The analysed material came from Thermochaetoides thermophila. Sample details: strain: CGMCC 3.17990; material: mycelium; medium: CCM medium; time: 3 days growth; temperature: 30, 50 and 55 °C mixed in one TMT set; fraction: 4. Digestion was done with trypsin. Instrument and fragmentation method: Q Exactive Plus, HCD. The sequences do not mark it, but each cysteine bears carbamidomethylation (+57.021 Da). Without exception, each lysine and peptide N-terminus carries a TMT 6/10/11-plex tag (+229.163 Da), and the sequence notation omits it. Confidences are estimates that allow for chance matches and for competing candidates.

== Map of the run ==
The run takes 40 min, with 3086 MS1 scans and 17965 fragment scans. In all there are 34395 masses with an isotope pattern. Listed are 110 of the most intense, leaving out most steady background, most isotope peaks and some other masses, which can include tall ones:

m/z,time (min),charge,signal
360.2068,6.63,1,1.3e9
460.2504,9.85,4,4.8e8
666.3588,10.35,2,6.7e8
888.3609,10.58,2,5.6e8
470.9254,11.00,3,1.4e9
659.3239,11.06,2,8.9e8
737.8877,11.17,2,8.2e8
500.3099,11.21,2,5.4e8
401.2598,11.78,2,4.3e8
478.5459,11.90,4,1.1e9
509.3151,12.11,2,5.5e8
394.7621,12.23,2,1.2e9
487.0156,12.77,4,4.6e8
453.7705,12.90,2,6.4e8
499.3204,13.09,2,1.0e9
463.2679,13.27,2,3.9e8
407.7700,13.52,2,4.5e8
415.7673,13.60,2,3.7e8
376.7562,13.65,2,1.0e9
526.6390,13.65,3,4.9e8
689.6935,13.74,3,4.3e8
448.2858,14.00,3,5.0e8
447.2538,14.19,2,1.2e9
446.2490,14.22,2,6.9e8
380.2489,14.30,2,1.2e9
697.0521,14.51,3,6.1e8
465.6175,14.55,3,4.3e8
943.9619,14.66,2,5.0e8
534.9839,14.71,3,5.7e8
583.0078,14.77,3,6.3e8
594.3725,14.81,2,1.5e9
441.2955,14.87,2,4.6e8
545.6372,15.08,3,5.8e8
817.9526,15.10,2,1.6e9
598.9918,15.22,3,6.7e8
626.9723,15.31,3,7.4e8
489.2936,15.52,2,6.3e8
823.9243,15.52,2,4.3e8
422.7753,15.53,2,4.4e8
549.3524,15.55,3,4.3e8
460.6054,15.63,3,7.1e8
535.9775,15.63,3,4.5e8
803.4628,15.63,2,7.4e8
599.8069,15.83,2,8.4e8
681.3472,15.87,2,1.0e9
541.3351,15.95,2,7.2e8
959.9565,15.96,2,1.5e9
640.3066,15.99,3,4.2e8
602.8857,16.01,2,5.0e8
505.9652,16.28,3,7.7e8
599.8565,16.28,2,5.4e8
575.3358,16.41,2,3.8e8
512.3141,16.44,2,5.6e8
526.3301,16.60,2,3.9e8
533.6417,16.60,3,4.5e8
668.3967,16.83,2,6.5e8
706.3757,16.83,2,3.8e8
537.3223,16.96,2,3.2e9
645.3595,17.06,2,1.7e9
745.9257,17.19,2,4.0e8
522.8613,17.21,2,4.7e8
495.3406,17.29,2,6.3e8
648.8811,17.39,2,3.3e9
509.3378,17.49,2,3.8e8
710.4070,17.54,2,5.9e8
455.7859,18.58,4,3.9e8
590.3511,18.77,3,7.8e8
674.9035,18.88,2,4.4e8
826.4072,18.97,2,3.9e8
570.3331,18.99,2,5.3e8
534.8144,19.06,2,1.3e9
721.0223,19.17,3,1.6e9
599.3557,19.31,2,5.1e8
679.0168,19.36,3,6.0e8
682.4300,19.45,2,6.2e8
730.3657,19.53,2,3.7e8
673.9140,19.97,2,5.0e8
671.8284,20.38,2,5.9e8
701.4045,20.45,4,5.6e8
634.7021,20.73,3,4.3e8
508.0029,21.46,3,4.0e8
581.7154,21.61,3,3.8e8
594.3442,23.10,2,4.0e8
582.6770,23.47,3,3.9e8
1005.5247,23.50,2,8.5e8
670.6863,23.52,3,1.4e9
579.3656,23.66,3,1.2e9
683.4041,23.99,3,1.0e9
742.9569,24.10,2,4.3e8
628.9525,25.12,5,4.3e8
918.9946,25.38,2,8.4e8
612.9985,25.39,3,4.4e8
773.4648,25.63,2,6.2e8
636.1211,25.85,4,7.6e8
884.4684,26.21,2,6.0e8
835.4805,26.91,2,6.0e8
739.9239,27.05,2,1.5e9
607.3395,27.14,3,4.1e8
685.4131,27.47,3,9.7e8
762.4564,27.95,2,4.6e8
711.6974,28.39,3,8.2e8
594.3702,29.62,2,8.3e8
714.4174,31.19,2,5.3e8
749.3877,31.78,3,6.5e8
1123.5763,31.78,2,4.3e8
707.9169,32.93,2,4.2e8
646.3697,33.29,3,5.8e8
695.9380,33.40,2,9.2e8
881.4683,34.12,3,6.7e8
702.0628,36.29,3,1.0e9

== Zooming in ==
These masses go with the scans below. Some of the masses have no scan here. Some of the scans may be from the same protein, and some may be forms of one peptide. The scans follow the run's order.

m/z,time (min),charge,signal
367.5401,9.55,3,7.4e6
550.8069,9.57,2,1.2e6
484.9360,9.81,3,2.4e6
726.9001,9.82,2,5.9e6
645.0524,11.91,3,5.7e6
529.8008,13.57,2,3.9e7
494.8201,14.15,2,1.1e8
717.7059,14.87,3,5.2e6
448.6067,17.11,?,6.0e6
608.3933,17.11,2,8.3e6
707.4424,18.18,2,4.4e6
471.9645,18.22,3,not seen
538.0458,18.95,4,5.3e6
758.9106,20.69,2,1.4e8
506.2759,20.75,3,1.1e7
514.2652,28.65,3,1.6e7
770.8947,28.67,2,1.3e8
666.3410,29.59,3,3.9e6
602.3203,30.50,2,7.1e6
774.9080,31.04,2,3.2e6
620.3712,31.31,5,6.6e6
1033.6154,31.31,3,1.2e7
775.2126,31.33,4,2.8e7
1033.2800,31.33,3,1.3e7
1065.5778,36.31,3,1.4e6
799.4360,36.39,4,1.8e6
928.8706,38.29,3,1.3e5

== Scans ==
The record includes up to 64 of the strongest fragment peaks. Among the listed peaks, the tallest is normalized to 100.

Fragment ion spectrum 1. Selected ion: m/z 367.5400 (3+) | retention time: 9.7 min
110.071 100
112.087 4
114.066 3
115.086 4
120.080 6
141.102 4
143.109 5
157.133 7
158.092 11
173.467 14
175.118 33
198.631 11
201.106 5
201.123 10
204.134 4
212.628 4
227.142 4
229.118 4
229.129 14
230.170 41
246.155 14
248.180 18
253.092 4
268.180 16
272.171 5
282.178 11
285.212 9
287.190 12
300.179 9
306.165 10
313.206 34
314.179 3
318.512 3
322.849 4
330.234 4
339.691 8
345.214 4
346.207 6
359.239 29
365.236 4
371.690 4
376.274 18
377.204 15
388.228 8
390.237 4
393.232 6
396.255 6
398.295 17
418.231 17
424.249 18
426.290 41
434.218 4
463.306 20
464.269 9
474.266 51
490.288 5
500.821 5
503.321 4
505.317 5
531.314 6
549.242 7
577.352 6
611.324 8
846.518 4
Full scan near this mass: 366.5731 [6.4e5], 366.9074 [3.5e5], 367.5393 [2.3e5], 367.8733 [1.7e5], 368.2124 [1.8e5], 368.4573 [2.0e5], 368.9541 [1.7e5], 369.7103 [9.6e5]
Fragment ions: 110.071 imm(H); 112.087 imm(R-NH3); 158.092 y1-NH3; 175.118 y1; 229.129 y2-NH3; 230.170 cleaved tag; 246.155 y2; 306.165 y5(2+); 314.179 b3(2+); 346.207 parent-CH4SO(3+); 359.239 y3; 371.690 b4(2+); 377.204 b1; 426.290 b2-CH4SO; 474.266 y4; 490.288 b2; 611.324 y5
Ranking:
1) M[Oxidation]LHDIAR (99%)
Source protein: Mitochondrial import inner membrane translocase subunit TIM50 (CTHT_0074700, G0SI68, Chaetomium thermophilum)

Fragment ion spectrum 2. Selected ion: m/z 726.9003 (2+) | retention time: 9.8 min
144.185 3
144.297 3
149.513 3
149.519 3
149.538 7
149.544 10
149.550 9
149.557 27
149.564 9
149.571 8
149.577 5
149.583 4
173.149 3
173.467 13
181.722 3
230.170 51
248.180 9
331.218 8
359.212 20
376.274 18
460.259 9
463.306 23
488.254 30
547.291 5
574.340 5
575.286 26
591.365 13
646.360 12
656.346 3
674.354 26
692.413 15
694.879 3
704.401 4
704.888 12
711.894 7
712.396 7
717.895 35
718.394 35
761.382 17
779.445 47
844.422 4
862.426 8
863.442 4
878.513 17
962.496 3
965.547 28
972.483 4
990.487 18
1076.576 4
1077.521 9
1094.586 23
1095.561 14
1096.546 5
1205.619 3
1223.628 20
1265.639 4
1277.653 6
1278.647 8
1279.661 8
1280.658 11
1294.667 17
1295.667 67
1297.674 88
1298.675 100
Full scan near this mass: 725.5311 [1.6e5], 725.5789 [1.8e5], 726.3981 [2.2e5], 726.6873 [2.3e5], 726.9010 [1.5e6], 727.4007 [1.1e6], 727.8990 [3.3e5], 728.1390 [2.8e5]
Fragment ions: 230.170 cleaved tag; 331.218 a1; 359.212 b1; 376.274 y1; 460.259 a2; 463.306 y2; 488.254 b2; 547.291 a3; 574.340 y3-NH3; 575.286 b3; 591.365 y3; 646.360 a4; 656.346 b4-H2O; 674.354 b4; 692.413 y4; 717.895 parent-H2O(2+); 718.394 parent-H2O(2+) 13C; 761.382 b5; 779.445 y5; 844.422 b6-H2O; 862.426 b6; 878.513 y6; 962.496 a7; 965.547 y7; 972.483 b7-H2O; 990.487 b7; 1076.576 y8-H2O; 1077.521 b8; 1094.586 y8
Ranking:
1) EESVSTQSK (99%)
Source protein: Mitochondrial import inner membrane translocase subunit TIM50 (CTHT_0074700, G0SI68, Chaetomium thermophilum)

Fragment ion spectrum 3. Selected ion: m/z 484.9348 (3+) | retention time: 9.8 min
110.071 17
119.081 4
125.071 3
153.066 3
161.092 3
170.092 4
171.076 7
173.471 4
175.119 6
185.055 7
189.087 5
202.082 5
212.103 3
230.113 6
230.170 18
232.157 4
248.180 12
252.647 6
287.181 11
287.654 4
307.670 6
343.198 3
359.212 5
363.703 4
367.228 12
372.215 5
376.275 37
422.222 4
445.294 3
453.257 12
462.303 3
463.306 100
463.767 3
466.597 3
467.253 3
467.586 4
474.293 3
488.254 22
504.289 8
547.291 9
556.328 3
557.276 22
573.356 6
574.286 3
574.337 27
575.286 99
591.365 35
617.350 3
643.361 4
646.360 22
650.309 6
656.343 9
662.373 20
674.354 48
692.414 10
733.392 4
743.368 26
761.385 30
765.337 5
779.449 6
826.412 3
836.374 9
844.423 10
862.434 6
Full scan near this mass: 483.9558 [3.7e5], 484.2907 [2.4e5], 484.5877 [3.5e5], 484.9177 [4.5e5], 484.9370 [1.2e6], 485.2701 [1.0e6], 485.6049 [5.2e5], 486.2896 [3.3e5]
The same neutral mass as scan 2, in a different charge state and at about the same time. The peaks in common include that scan's b4, b5, b6, y1, y2, y3, y4 and y5.
Fragment ions: 161.092 ST-CO internal; 171.076 ST-H2O internal; 189.087 ST internal; 212.103 TQ-H2O internal; 230.113 TQ internal; 230.170 cleaved tag; 232.157 y2(2+); 287.181 y3-H2O(2+); 359.212 b1; 376.275 y1; 445.294 y2-H2O; 463.306 y2; 488.254 b2; 547.291 a3; 557.276 b3-H2O; 573.356 y3-H2O; 574.337 y3-NH3; 575.286 b3; 591.365 y3; 646.360 a4; 656.343 b4-H2O; 674.354 b4; 692.414 y4; 733.392 a5; 761.385 b5; 779.449 y5; 844.423 b6-H2O; 862.434 b6
Ranking:
1) EESVSTQSK (99%)
Source protein: Mitochondrial import inner membrane translocase subunit TIM50 (CTHT_0074700, G0SI68, Chaetomium thermophilum)

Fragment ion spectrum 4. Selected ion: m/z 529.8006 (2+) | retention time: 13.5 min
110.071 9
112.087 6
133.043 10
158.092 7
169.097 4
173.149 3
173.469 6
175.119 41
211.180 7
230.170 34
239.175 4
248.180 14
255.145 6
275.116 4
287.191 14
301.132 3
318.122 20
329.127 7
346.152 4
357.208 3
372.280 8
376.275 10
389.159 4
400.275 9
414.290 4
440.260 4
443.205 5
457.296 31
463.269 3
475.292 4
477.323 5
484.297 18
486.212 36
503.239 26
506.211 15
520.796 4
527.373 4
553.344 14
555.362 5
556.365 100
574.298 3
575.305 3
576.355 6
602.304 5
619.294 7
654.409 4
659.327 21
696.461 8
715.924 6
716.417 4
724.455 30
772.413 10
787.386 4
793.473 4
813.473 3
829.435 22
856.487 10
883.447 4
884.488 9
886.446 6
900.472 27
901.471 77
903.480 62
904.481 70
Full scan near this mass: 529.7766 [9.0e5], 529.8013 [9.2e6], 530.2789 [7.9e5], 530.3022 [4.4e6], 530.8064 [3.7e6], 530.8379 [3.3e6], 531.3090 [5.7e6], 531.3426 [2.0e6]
Fragment ions: 112.087 imm(R-NH3); 133.043 imm(C(cam)); 158.092 y1-NH3; 169.097 PA internal; 175.119 y1; 230.170 cleaved tag; 287.191 b1; 318.122 y2-NH3; 329.127 PAC internal; 372.280 a2; 389.159 y3-NH3; 400.275 b2; 457.296 b3; 486.212 y4-NH3; 503.239 y4; 520.796 parent-H2O(2+); 556.365 b4; 602.304 y5; 659.327 y6; 696.461 a6; 724.455 b6; 772.413 y7; 856.487 a7; 884.488 b7
Ranking:
1) GLGVPACR (99%)
Source protein: GST N-terminal domain-containing protein (CTHT_0068990, G0SH75, Chaetomium thermophilum)

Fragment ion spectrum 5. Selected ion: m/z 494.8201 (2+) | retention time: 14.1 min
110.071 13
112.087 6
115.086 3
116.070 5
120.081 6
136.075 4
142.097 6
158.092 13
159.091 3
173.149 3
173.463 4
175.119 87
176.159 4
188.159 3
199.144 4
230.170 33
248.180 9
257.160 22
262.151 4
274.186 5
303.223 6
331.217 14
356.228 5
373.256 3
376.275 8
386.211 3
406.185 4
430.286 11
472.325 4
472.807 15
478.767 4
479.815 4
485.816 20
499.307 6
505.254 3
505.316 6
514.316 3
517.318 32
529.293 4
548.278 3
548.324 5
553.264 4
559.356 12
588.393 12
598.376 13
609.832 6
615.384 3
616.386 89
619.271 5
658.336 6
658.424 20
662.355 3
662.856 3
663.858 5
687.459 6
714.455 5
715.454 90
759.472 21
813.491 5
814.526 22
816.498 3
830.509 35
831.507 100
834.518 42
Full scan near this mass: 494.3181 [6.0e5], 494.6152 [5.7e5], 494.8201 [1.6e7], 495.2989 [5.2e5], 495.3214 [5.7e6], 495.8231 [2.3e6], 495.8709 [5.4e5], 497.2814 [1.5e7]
Fragment ions: 112.087 imm(R-NH3); 158.092 y1-NH3; 175.119 y1; 199.144 VV internal; 230.170 cleaved tag; 257.160 y2-NH3; 274.186 y2; 303.223 a1; 331.217 b1; 356.228 y3-NH3; 373.256 y3; 430.286 b2; 472.325 y4; 485.816 parent-H2O(2+); 499.307 b3-H2O; 517.318 b3; 559.356 y5; 588.393 a4; 598.376 b4-H2O; 616.386 b4; 658.424 y6; 687.459 a5; 715.454 b5; 814.526 b6
Ranking:
1) TVSVVVR (99%)
Source protein: T-complex protein 1 subunit delta (CTHT_0054460, G0SBR0, Chaetomium thermophilum)

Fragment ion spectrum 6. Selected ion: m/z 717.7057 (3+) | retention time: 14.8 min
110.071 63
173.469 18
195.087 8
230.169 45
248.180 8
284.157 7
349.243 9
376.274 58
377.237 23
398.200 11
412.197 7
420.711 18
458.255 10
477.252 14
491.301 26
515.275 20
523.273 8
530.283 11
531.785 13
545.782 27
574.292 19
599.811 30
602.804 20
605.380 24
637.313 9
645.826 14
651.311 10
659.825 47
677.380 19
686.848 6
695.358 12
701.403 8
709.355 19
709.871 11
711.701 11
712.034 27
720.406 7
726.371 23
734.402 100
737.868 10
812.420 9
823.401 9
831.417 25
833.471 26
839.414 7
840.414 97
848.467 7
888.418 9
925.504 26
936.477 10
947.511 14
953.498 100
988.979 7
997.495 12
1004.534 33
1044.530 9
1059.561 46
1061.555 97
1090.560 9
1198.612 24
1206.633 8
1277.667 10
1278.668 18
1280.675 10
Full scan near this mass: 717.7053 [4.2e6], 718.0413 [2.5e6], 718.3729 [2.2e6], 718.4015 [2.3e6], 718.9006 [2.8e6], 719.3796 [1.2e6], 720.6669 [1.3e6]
Fragment ions: 110.071 imm(H); 195.087 HG internal; 230.169 cleaved tag; 376.274 y1; 458.255 b2; 491.301 y2; 515.275 b3; 545.782 b8(2+); 574.292 b9(2+); 599.811 y9(2+); 602.804 b10(2+); 651.311 b11-NH3(2+); 659.825 b11(2+); 677.380 y3; 709.355 b12(2+); 711.701 parent-H2O(3+); 712.034 parent-NH3(3+); 726.371 b5; 734.402 y4; 737.868 b13(2+); 812.420 a6; 833.471 y5; 840.414 b6; 888.418 b15(2+); 925.504 a7; 936.477 b7-NH3; 947.511 y6; 953.498 b7; 1004.534 y7; 1044.530 y8-NH3; 1061.555 y8; 1090.560 b8; 1198.612 y9
Ranking:
1) NNGPNNLHGGNVGWDK (99%)
Source protein: Putative carbohydrate binding protein (CTHT_0019080, G0S2Z5, Chaetomium thermophilum)

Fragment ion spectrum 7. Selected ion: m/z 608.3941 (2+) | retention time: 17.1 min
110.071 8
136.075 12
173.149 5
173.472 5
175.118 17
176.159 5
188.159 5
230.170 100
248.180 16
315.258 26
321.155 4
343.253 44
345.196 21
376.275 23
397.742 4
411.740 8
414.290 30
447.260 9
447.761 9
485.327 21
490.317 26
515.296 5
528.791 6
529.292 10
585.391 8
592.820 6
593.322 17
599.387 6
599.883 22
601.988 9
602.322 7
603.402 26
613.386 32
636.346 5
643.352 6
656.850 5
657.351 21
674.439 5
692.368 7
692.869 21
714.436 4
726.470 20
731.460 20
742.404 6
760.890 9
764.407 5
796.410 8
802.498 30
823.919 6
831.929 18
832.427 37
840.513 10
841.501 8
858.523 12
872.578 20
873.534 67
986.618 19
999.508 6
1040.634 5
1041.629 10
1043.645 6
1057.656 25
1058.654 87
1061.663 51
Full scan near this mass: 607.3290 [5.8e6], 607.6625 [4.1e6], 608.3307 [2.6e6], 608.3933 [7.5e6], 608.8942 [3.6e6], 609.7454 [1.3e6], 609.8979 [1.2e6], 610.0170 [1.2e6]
Fragment ions: 230.170 cleaved tag; 315.258 a1; 343.253 b1; 376.275 y1; 414.290 b2; 485.327 b3; 490.317 y2; 585.391 y3-H2O; 599.387 parent-H2O(2+); 599.883 parent-NH3(2+); 603.402 y3; 613.386 b4; 714.436 y4-NH3; 726.470 b5; 731.460 y4; 802.498 y5; 840.513 b6; 873.534 y6
Ranking:
1) IAAQLNK (99%)
Source protein: T-complex protein 1 subunit delta (CTHT_0054460, G0SBR0, Chaetomium thermophilum)

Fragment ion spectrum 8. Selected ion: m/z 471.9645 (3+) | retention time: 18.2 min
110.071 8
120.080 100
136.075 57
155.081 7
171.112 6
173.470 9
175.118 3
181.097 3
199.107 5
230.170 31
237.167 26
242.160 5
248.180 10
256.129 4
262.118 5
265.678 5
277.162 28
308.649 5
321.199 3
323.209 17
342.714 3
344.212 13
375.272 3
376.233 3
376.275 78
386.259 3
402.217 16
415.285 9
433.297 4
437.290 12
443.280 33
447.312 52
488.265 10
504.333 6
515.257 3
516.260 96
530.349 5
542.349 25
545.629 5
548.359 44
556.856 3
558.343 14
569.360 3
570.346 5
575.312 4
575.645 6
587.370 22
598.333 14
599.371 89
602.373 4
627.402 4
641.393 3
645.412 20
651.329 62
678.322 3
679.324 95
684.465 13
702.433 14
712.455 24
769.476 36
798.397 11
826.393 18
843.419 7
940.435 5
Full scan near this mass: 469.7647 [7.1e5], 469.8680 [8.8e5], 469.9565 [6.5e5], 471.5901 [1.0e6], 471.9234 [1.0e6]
Fragment ions: 230.170 cleaved tag; 256.129 GPT internal; 265.678 y3-H2O(2+); 323.209 y4(2+); 342.714 y5-H2O(2+); 344.212 b1; 376.275 y1; 415.285 a2; 443.280 b2; 447.312 y2; 530.349 y3-H2O; 542.349 b3; 548.359 y3; 599.371 b4; 627.402 y4-H2O; 645.412 y4; 702.433 y5; 712.455 b5; 769.476 b6
Ranking:
1) NVVGLGPTAK (99%)
Source protein: Lysyl-tRNA synthetase (CTHT_0073570, G0SHW1, Chaetomium thermophilum)

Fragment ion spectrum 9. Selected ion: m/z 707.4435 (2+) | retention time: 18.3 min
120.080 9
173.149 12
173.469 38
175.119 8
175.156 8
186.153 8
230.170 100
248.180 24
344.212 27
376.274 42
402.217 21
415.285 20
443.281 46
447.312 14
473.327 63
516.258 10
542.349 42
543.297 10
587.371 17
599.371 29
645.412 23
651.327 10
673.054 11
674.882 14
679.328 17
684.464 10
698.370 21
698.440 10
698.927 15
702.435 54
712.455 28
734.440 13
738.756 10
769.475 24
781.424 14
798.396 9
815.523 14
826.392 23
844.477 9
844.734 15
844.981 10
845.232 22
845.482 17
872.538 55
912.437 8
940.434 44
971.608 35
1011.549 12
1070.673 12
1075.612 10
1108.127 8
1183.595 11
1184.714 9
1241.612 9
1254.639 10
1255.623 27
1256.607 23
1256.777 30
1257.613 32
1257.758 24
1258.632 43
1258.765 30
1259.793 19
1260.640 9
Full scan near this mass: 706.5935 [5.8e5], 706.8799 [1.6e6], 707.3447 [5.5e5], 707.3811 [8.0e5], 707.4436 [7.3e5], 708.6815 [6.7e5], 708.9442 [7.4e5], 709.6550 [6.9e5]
The same neutral mass as scan 8, at another charge and at about the same time. Recurring here: that scan's b3, b4, b5, b6, y1, y2, y4 and y5.
Fragment ions: 230.170 cleaved tag; 344.212 b1; 376.274 y1; 415.285 a2; 443.281 b2; 447.312 y2; 542.349 b3; 599.371 b4; 645.412 y4; 684.464 a5; 698.440 parent-H2O(2+); 698.927 parent-NH3(2+); 702.435 y5; 712.455 b5; 769.475 b6; 815.523 y6; 872.538 y7; 971.608 y8; 1070.673 y9
Ranking:
1) NVVGLGPTAK (99%)
Source protein: Lysyl-tRNA synthetase (CTHT_0073570, G0SHW1, Chaetomium thermophilum)

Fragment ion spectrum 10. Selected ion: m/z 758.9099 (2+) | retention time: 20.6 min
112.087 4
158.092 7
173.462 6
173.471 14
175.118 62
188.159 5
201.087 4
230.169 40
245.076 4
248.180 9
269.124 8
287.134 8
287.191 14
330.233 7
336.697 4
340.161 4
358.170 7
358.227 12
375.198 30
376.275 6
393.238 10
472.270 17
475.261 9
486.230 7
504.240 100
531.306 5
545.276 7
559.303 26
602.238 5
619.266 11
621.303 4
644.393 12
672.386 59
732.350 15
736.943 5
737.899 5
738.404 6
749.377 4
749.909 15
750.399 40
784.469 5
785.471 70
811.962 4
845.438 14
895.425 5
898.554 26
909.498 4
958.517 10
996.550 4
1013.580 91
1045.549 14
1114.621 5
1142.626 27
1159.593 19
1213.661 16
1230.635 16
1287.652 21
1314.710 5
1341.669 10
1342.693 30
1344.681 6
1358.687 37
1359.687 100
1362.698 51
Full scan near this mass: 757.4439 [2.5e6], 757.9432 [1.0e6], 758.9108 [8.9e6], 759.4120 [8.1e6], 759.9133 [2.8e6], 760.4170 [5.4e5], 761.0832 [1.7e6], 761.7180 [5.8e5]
Fragment ions: 112.087 imm(R-NH3); 158.092 y1-NH3; 175.118 y1; 201.087 EA internal; 230.169 cleaved tag; 245.076 DE internal; 287.134 y2-NH3; 287.191 b1; 330.233 a2; 358.170 y3-NH3; 358.227 b2; 375.198 y3; 472.270 b3; 486.230 y4-H2O; 504.240 y4; 531.306 a4; 559.303 b4; 602.238 y5-NH3; 619.266 y5; 644.393 a5; 672.386 b5; 732.350 y6; 749.909 parent-H2O(2+); 750.399 parent-NH3(2+); 785.471 b6; 845.438 y7; 898.554 b7; 958.517 y8; 996.550 b8-NH3; 1013.580 b8; 1045.549 y9; 1114.621 a9; 1142.626 b9; 1159.593 y10; 1213.661 b10; 1230.635 y11; 1314.710 a11; 1342.693 b11
Ranking:
1) GANSLILDEAER (99%)
Source protein: T-complex protein 1 subunit delta (CTHT_0054460, G0SBR0, Chaetomium thermophilum)

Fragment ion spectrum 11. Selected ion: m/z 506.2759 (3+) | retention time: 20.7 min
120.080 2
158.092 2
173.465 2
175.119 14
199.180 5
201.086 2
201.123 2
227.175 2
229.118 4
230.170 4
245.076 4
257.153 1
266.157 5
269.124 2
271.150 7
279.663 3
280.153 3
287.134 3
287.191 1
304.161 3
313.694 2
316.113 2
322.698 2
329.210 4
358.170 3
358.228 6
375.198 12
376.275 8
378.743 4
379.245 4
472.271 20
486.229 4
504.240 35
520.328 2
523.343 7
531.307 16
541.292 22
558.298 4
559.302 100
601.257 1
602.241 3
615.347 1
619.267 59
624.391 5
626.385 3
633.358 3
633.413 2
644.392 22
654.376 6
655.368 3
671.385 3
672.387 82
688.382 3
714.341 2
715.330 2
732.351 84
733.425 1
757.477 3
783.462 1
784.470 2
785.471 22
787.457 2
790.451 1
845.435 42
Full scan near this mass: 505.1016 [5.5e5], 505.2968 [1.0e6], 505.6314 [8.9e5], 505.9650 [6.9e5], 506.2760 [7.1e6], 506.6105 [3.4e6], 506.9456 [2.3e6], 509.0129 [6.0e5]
Same neutral mass as scan 10, at another charge and at about the same time. Recurring here: scan 10's b5, b6, y1, y3, y4, y5, y6 and y7.
Fragment ions: 158.092 y1-NH3; 175.119 y1; 199.180 LI-CO internal; 201.086 EA internal; 201.123 SL internal; 227.175 LI internal; 229.118 LD internal; 230.170 cleaved tag; 245.076 DE internal; 287.134 y2-NH3; 287.191 b1; 304.161 y2; 316.113 DEA internal; 358.170 y3-NH3; 358.228 b2; 375.198 y3; 472.271 b3; 486.229 y4-H2O; 504.240 y4; 531.307 a4; 541.292 b4-H2O; 559.302 b4; 601.257 y5-H2O; 602.241 y5-NH3; 619.267 y5; 644.392 a5; 654.376 b5-H2O; 672.387 b5; 714.341 y6-H2O; 715.330 y6-NH3; 732.351 y6; 757.477 a6; 785.471 b6; 845.435 y7
Ranking:
1) GANSLILDEAER (99%)
Source protein: T-complex protein 1 subunit delta (CTHT_0054460, G0SBR0, Chaetomium thermophilum)

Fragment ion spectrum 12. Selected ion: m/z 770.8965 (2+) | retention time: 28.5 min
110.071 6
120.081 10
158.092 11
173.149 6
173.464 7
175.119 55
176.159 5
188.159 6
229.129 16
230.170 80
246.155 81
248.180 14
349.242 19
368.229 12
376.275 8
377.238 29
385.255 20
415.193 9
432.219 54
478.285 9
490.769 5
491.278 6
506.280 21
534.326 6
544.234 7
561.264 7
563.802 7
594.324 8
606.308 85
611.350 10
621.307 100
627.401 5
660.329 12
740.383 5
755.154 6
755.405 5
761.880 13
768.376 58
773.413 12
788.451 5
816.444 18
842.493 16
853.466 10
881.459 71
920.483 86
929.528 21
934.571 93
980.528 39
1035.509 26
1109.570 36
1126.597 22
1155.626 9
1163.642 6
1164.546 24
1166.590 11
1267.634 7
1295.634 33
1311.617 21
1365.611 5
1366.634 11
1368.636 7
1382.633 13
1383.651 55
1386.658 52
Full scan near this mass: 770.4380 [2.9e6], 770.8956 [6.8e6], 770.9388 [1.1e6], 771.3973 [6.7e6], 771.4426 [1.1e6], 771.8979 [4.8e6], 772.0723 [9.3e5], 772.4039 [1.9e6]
Fragment ions: 120.081 imm(F); 158.092 y1-NH3; 175.119 y1; 229.129 y2-NH3; 230.170 cleaved tag; 246.155 y2; 349.242 a1; 377.238 b1; 415.193 y4-NH3; 432.219 y4; 478.285 a2; 506.280 b2; 544.234 y5-NH3; 561.264 y5; 621.307 b3; 660.329 y6; 740.383 a4; 755.405 y7-H2O; 768.376 b4; 773.413 y7; 853.466 a5; 881.459 b5; 920.483 y8; 980.528 b6; 1035.509 y9; 1109.570 b7; 1164.546 y10; 1166.590 b8; 1267.634 a9; 1295.634 b9
Ranking:
1) FEDFIVEGEAR (99%)
Source protein: GST N-terminal domain-containing protein (CTHT_0068990, G0SH75, Chaetomium thermophilum)

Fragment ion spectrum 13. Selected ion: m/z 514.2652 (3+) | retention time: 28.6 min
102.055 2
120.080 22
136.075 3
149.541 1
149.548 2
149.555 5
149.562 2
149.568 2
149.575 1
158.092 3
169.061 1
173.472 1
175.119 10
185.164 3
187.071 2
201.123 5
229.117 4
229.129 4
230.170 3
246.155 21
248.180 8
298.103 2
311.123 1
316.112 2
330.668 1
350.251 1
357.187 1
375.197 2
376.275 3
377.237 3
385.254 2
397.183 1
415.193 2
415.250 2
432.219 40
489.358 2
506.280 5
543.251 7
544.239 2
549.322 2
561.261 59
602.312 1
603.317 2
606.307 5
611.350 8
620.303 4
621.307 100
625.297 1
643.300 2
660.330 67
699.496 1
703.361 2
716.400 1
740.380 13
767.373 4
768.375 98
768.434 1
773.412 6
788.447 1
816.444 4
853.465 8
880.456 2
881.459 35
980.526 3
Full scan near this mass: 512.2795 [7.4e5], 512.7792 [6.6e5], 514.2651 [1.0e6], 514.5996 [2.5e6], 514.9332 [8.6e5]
Same neutral mass as scan 12, in a different charge state and at about the same time. Recurring here: scan 12's b5, b6, y1, y2, y4, y5, y6 and y7.
Fragment ions: 102.055 imm(E); 120.080 imm(F); 158.092 y1-NH3; 169.061 EG-H2O internal; 175.119 y1; 187.071 EG internal; 201.123 VE-CO internal; 229.117 VE internal; 229.129 y2-NH3; 230.170 cleaved tag; 246.155 y2; 298.103 EGE-H2O internal; 316.112 EGE internal; 330.668 y6(2+); 357.187 y3-H2O; 375.197 y3; 377.237 b1; 415.193 y4-NH3; 432.219 y4; 506.280 b2; 543.251 y5-H2O; 544.239 y5-NH3; 561.261 y5; 621.307 b3; 643.300 y6-NH3; 660.330 y6; 740.380 a4; 768.375 b4; 773.412 y7; 853.465 a5; 881.459 b5; 980.526 b6
Ranking:
1) FEDFIVEGEAR (99%)
Source protein: GST N-terminal domain-containing protein (CTHT_0068990, G0SH75, Chaetomium thermophilum)

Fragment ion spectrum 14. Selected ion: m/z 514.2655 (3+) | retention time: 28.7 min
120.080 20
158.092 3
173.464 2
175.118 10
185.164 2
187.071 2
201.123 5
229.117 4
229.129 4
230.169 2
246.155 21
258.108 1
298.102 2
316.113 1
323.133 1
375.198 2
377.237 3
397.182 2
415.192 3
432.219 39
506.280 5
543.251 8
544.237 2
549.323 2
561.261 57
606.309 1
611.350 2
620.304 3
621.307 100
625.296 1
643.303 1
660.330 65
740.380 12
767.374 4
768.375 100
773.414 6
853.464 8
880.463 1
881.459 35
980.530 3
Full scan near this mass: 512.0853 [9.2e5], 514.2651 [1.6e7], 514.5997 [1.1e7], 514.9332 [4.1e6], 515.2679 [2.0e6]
The same precursor as scan 13 and at about the same time. Recurring here: that scan's b6, y1, y2, y3, y4, y5, y6 and y7.
Fragment ions: 120.080 imm(F); 158.092 y1-NH3; 175.118 y1; 187.071 EG internal; 201.123 VE-CO internal; 229.117 VE internal; 229.129 y2-NH3; 230.169 cleaved tag; 246.155 y2; 258.108 GEA internal; 298.102 EGE-H2O internal; 316.113 EGE internal; 375.198 y3; 377.237 b1; 415.192 y4-NH3; 432.219 y4; 506.280 b2; 543.251 y5-H2O; 544.237 y5-NH3; 561.261 y5; 621.307 b3; 643.303 y6-NH3; 660.330 y6; 740.380 a4; 768.375 b4; 773.414 y7; 853.464 a5; 881.459 b5; 980.530 b6
Ranking:
1) FEDFIVEGEAR (99%)
Source protein: GST N-terminal domain-containing protein (CTHT_0068990, G0SH75, Chaetomium thermophilum)

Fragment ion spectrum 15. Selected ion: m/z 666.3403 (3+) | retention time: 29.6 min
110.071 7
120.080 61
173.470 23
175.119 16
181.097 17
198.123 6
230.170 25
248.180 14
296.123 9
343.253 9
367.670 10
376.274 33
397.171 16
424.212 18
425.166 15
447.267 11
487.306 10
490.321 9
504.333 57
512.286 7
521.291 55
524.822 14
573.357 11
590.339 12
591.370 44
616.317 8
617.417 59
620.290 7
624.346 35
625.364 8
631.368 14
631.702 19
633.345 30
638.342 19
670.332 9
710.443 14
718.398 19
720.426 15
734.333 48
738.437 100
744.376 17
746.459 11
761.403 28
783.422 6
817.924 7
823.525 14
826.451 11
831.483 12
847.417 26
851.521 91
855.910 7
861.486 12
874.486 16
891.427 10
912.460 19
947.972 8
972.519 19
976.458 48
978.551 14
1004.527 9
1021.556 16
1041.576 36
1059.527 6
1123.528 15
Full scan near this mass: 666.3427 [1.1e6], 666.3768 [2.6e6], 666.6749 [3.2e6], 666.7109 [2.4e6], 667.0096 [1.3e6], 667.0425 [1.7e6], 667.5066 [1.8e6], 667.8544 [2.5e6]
Fragment ions: none made
Ranking: none found

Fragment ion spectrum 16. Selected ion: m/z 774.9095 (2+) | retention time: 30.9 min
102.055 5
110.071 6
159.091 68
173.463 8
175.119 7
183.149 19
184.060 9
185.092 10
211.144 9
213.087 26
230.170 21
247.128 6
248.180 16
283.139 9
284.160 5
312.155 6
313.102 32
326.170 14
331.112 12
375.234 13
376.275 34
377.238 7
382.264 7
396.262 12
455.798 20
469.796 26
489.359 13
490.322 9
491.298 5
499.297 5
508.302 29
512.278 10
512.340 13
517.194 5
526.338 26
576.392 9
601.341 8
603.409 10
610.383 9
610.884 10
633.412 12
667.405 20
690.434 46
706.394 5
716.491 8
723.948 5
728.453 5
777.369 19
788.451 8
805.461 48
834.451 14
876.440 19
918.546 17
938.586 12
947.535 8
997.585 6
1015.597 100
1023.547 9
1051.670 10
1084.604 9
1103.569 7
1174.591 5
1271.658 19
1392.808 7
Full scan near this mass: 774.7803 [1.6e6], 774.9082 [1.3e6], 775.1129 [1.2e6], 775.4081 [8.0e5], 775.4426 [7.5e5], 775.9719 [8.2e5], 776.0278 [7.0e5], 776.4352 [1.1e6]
Fragment ions: none made
Ranking: no peptide assigned
A peptide near this m/z would explain some peaks: FLLLGAGESGK (2+), giving 376.275 y1; 490.322 b2; 603.409 b3; 706.394 y5; 716.491 b4; 834.451 y7; 947.535 y8

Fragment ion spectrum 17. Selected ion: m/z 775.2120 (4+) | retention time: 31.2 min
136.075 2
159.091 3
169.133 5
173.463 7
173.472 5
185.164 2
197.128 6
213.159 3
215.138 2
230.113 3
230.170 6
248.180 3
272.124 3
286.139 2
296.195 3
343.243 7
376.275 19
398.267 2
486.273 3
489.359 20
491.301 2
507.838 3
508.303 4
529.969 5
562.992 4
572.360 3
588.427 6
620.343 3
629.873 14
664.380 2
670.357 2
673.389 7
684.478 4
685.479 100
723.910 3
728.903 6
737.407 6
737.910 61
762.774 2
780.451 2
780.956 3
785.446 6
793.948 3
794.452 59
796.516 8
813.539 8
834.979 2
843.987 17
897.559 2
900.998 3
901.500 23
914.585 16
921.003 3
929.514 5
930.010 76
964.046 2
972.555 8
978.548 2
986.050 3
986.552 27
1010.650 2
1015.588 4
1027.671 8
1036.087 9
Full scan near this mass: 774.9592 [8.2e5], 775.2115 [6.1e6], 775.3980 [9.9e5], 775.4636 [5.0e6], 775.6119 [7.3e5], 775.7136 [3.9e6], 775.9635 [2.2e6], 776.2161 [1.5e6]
Fragment ions: 169.133 PV-CO internal; 185.164 LV-CO internal; 197.128 PV internal; 213.159 LV internal; 215.138 TI internal; 230.113 TQ internal; 230.170 cleaved tag; 272.124 VDG internal; 286.139 DGL internal; 343.243 y4(2+); 376.275 y1; 489.359 y2; 507.838 b6(2+); 572.360 b7(2+); 588.427 y3; 629.873 b8(2+); 664.380 b9-H2O(2+); 673.389 b9(2+); 685.479 y4; 728.903 b10-H2O(2+); 737.910 b10(2+); 785.446 b11-H2O(2+); 794.452 b11(2+); 796.516 y5-NH3; 813.539 y5; 834.979 b12-H2O(2+); 843.987 b12(2+); 897.559 y6-NH3; 901.500 b13(2+); 914.585 y6; 921.003 b14-H2O(2+); 930.010 b14(2+); 986.552 b15(2+); 1010.650 y7-NH3; 1027.671 y7; 1036.087 b16(2+)
Ranking:
1) KVGGTIEDSELVDGLVLTQPVIK (99%)
Source protein: T-complex protein 1 subunit delta (CTHT_0054460, G0SBR0, Chaetomium thermophilum)

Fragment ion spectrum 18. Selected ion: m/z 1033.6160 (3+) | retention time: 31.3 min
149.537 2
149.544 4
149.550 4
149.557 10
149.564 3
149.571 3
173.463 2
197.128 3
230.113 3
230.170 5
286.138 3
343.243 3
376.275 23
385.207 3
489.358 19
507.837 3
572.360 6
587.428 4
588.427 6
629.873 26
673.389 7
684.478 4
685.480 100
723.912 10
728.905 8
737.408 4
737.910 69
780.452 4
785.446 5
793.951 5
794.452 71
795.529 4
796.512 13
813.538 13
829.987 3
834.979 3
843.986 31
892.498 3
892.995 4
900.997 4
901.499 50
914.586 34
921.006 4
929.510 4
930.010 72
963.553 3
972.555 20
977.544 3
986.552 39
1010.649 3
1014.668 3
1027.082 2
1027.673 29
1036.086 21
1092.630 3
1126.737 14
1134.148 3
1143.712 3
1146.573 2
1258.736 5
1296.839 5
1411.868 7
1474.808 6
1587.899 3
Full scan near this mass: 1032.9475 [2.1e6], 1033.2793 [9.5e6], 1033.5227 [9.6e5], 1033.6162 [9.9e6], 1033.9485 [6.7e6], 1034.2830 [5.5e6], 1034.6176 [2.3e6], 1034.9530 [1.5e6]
Fragment ions: 197.128 PV internal; 230.113 TQ internal; 230.170 cleaved tag; 286.138 DGL internal; 343.243 y4(2+); 376.275 y1; 385.207 LVDG internal; 489.358 y2; 507.837 b6(2+); 572.360 b7(2+); 587.428 b1; 588.427 y3; 629.873 b8(2+); 673.389 b9(2+); 685.480 y4; 728.905 b10-H2O(2+); 737.910 b10(2+); 785.446 b11-H2O(2+); 794.452 b11(2+); 796.512 y5-NH3; 813.538 y5; 834.979 b12-H2O(2+); 843.986 b12(2+); 892.498 b13-H2O(2+); 892.995 b13-H2O(2+) 13C; 901.499 b13(2+); 914.586 y6; 921.006 b14-H2O(2+); 930.010 b14(2+); 977.544 b15-H2O(2+); 986.552 b15(2+); 1010.649 y7-NH3; 1014.668 b6; 1027.082 b16-H2O(2+); 1027.673 y7; 1036.086 b16(2+); 1092.630 b17(2+); 1126.737 y8; 1134.148 b18-H2O(2+); 1143.712 b7; 1258.736 b8; 1296.839 y10; 1411.868 y11; 1474.808 b10; 1587.899 b11
Ranking:
1) KVGGTIEDSELVDGLVLTQPVIK selected as M+1 (99%)
Source protein: T-complex protein 1 subunit delta (CTHT_0054460, G0SBR0, Chaetomium thermophilum)

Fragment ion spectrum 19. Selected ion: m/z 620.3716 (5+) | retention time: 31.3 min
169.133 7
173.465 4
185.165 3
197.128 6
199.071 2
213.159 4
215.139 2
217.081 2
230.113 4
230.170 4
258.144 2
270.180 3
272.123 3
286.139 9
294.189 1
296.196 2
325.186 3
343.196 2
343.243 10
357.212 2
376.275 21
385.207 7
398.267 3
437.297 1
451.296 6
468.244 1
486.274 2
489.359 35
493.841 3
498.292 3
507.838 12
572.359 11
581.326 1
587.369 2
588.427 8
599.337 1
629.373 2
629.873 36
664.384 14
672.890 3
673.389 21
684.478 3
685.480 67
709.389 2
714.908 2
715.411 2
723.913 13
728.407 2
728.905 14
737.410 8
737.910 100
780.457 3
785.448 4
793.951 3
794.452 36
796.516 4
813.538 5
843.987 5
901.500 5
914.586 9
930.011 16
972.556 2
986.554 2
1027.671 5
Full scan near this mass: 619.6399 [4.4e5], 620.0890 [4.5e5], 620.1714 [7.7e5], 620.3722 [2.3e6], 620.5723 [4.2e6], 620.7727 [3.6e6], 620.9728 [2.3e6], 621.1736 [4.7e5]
The same neutral mass as scan 17, in a different charge state and at about the same time. Recurring here: scan 17's y1, y2, y3, y4, y4(2+), y5, y6 and y7.
Fragment ions: 169.133 PV-CO internal; 185.165 LV-CO internal; 197.128 PV internal; 199.071 SE-H2O internal; 213.159 LV internal; 215.139 TI internal; 217.081 SE internal; 230.113 TQ internal; 230.170 cleaved tag; 270.180 GLV internal; 272.123 VDG internal; 286.139 DGL internal; 325.186 QPV internal; 343.196 LTQ internal; 343.243 y4(2+); 376.275 y1; 385.207 LVDG internal; 451.296 b5(2+); 489.359 y2; 507.838 b6(2+); 572.359 b7(2+); 588.427 y3; 629.873 b8(2+); 664.384 b9-H2O(2+); 673.389 b9(2+); 685.480 y4; 728.905 b10-H2O(2+); 737.910 b10(2+); 785.448 b11-H2O(2+); 794.452 b11(2+); 796.516 y5-NH3; 813.538 y5; 843.987 b12(2+); 901.500 b13(2+); 914.586 y6; 930.011 b14(2+); 986.554 b15(2+); 1027.671 y7
Ranking:
1) KVGGTIEDSELVDGLVLTQPVIK (99%)
Source protein: T-complex protein 1 subunit delta (CTHT_0054460, G0SBR0, Chaetomium thermophilum)

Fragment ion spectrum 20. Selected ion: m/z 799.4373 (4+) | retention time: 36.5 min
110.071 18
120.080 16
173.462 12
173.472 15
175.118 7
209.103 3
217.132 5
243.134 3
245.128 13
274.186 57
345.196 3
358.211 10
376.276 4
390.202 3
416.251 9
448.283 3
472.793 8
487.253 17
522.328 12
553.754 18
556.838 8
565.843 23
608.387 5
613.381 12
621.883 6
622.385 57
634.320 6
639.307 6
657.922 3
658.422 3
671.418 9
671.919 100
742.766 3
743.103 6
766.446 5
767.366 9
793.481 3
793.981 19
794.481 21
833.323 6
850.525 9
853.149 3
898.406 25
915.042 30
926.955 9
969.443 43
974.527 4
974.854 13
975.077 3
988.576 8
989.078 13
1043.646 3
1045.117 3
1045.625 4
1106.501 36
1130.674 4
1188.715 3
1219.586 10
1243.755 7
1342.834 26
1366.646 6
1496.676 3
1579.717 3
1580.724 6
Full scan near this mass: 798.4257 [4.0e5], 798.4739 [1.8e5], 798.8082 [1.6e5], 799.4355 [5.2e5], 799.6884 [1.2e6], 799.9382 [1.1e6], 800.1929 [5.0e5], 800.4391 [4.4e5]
Fragment ions: 110.071 imm(H); 120.080 imm(F); 175.118 y1; 209.103 HA internal; 217.132 PF-CO internal; 243.134 EL internal; 245.128 PF internal; 274.186 y2; 345.196 b1; 358.211 PFL internal; 390.202 FLE internal; 416.251 b3(2+); 472.793 b4(2+); 487.253 PFLE internal; 522.328 b5(2+); 553.754 y9(2+); 556.838 b6-H2O(2+); 565.843 b6(2+); 613.381 b7-H2O(2+); 622.385 b7(2+); 634.320 PFLEF internal; 639.307 y5; 671.919 b8(2+); 742.766 b15(3+); 743.103 b15(3+) 13C; 766.446 b16(3+); 767.366 y6; 793.981 b10(2+); 794.481 b10(2+) 13C; 850.525 b11(2+); 898.406 y7; 915.042 b12(2+); 926.955 y15(2+); 969.443 y8; 974.527 b21(3+); 974.854 b21(3+) 13C; 988.576 b13(2+); 989.078 b13(2+) 13C; 1043.646 b5; 1045.117 b14(2+); 1045.625 b14(2+) 13C; 1106.501 y9; 1130.674 b6; 1219.586 y10; 1243.755 b7; 1342.834 b8; 1366.646 y11
Ranking:
1) DKELVSLVPFLEFIHAMQYSDVR (99%)
Source protein: Mitochondrial import inner membrane translocase subunit TIM50 (CTHT_0074700, G0SI68, Chaetomium thermophilum)

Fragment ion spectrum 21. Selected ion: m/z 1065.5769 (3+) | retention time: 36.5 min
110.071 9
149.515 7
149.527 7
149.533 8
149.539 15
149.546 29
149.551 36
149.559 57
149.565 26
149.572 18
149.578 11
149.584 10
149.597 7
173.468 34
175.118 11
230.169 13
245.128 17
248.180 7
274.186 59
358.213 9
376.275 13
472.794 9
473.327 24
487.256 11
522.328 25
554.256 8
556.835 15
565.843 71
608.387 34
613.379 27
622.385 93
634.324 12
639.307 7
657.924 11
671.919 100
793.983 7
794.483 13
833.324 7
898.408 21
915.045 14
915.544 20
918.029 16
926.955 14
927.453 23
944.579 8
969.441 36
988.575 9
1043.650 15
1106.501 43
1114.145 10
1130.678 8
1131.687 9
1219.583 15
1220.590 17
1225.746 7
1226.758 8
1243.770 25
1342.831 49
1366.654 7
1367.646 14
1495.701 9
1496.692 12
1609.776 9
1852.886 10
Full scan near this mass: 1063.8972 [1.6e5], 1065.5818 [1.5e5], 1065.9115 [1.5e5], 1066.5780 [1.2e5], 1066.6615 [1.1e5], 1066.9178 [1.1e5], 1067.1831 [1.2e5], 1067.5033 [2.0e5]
The same neutral mass as scan 20, at another charge and at about the same time. Shared peaks include scan 20's y2, y5, y7, y8, y9, y10, y11 and y15(2+).
Fragment ions: 110.071 imm(H); 175.118 y1; 230.169 cleaved tag; 245.128 PF internal; 274.186 y2; 358.213 PFL internal; 472.794 b4(2+); 487.256 PFLE internal; 522.328 b5(2+); 556.835 b6-H2O(2+); 565.843 b6(2+); 613.379 b7-H2O(2+); 622.385 b7(2+); 634.324 PFLEF internal; 639.307 y5; 671.919 b8(2+); 793.983 b10(2+); 898.408 y7; 915.045 b12(2+); 915.544 b12(2+) 13C; 926.955 y15(2+); 927.453 y15(2+) 13C; 944.579 b4; 969.441 y8; 988.575 b13(2+); 1043.650 b5; 1106.501 y9; 1130.678 b6; 1131.687 b6 13C; 1219.583 y10; 1220.590 y10 13C; 1225.746 b7-H2O; 1226.758 b7-H2O 13C; 1243.770 b7; 1342.831 b8; 1366.654 y11; 1495.701 y12; 1496.692 y12 13C; 1852.886 y15
Ranking:
1) DKELVSLVPFLEFIHAMQYSDVR (99%)
Source protein: Mitochondrial import inner membrane translocase subunit TIM50 (CTHT_0074700, G0SI68, Chaetomium thermophilum)

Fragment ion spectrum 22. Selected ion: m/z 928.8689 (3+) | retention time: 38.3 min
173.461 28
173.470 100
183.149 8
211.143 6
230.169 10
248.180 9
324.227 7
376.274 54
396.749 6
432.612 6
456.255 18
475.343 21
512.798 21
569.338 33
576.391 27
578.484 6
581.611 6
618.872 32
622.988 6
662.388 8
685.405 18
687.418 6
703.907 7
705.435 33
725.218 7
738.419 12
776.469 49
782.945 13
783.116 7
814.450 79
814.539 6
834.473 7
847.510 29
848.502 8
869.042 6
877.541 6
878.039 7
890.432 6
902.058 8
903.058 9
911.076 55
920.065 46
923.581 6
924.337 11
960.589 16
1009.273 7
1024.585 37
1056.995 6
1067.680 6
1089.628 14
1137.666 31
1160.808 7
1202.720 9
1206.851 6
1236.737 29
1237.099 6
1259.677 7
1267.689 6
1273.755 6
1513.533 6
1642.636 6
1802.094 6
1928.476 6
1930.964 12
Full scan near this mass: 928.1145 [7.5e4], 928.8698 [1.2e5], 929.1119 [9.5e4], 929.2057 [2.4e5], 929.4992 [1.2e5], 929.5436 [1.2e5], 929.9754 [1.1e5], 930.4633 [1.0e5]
Fragment ions: 183.149 PL-CO internal; 211.143 PL internal; 230.169 cleaved tag; 324.227 PLL internal; 376.274 y1; 475.343 y2; 576.391 y3; 685.405 b4; 687.418 y4-H2O; 705.435 y4; 776.469 y5; 814.450 b5; 847.510 y6; 960.589 y7; 1024.585 b7; 1089.628 y8; 1137.666 b8; 1202.720 y9; 1236.737 b9; 1273.755 y10
Ranking:
1) ENVLQ[Deamidated]PLLVSTSAIELAAETVK (95%)
Source protein: T-complex protein 1 subunit delta (CTHT_0054460, G0SBR0, Chaetomium thermophilum)

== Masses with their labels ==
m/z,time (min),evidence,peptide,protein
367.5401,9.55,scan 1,M[Oxidation]LHDIAR,Mitochondrial import inner membrane translocase subunit TIM50 (G0SI68)
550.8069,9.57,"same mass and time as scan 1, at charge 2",M[Oxidation]LHDIAR,Mitochondrial import inner membrane translocase subunit TIM50 (G0SI68)
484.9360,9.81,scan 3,EESVSTQSK,Mitochondrial import inner membrane translocase subunit TIM50 (G0SI68)
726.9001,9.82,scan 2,EESVSTQSK,Mitochondrial import inner membrane translocase subunit TIM50 (G0SI68)
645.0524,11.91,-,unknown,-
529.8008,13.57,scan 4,GLGVPACR,GST N-terminal domain-containing protein (G0SH75)
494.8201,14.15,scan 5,TVSVVVR,T-complex protein 1 subunit delta (G0SBR0)
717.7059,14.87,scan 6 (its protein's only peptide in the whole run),NNGPNNLHGGNVGWDK,Putative carbohydrate binding protein (G0S2Z5) (rests on one peptide)
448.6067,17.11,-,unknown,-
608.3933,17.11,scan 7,IAAQLNK,T-complex protein 1 subunit delta (G0SBR0)
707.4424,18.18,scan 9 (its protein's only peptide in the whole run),NVVGLGPTAK,Lysyl-tRNA synthetase (G0SHW1) (rests on one peptide)
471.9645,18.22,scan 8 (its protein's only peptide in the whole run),NVVGLGPTAK,Lysyl-tRNA synthetase (G0SHW1) (rests on one peptide)
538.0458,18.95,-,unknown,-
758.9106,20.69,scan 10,GANSLILDEAER,T-complex protein 1 subunit delta (G0SBR0)
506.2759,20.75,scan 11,GANSLILDEAER,T-complex protein 1 subunit delta (G0SBR0)
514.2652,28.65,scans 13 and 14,FEDFIVEGEAR,GST N-terminal domain-containing protein (G0SH75)
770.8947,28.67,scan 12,FEDFIVEGEAR,GST N-terminal domain-containing protein (G0SH75)
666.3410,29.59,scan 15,unknown,-
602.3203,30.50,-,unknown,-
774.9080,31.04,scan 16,unknown,-
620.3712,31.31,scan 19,KVGGTIEDSELVDGLVLTQPVIK,T-complex protein 1 subunit delta (G0SBR0)
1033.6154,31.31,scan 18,KVGGTIEDSELVDGLVLTQPVIK selected as M+1,T-complex protein 1 subunit delta (G0SBR0)
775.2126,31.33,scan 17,KVGGTIEDSELVDGLVLTQPVIK,T-complex protein 1 subunit delta (G0SBR0)
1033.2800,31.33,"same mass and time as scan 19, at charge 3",KVGGTIEDSELVDGLVLTQPVIK,T-complex protein 1 subunit delta (G0SBR0)
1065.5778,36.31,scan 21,DKELVSLVPFLEFIHAMQYSDVR,Mitochondrial import inner membrane translocase subunit TIM50 (G0SI68)
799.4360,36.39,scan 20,DKELVSLVPFLEFIHAMQYSDVR,Mitochondrial import inner membrane translocase subunit TIM50 (G0SI68)
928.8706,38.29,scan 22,ENVLQ[Deamidated]PLLVSTSAIELAAETVK,T-complex protein 1 subunit delta (G0SBR0)

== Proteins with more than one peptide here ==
- Scans 1, 2, 3, 20 and 21: 3 peptides of Mitochondrial import inner membrane translocase subunit TIM50 (CTHT_0074700, G0SI68, Chaetomium thermophilum). These scans cover residues 359-381, 455-461 and 515-523 of its 525 residues.
- Scans 4, 12, 13 and 14: 2 peptides of GST N-terminal domain-containing protein (CTHT_0068990, G0SH75, Chaetomium thermophilum). These scans cover residues 59-66 and 188-198 of its 278 residues.
- Scans 5, 7, 10, 11, 17, 18, 19 and 22: 5 peptides of T-complex protein 1 subunit delta (CTHT_0054460, G0SBR0, Chaetomium thermophilum). These scans cover residues 229-251, 402-420, 449-455 and 524-545 of its 557 residues.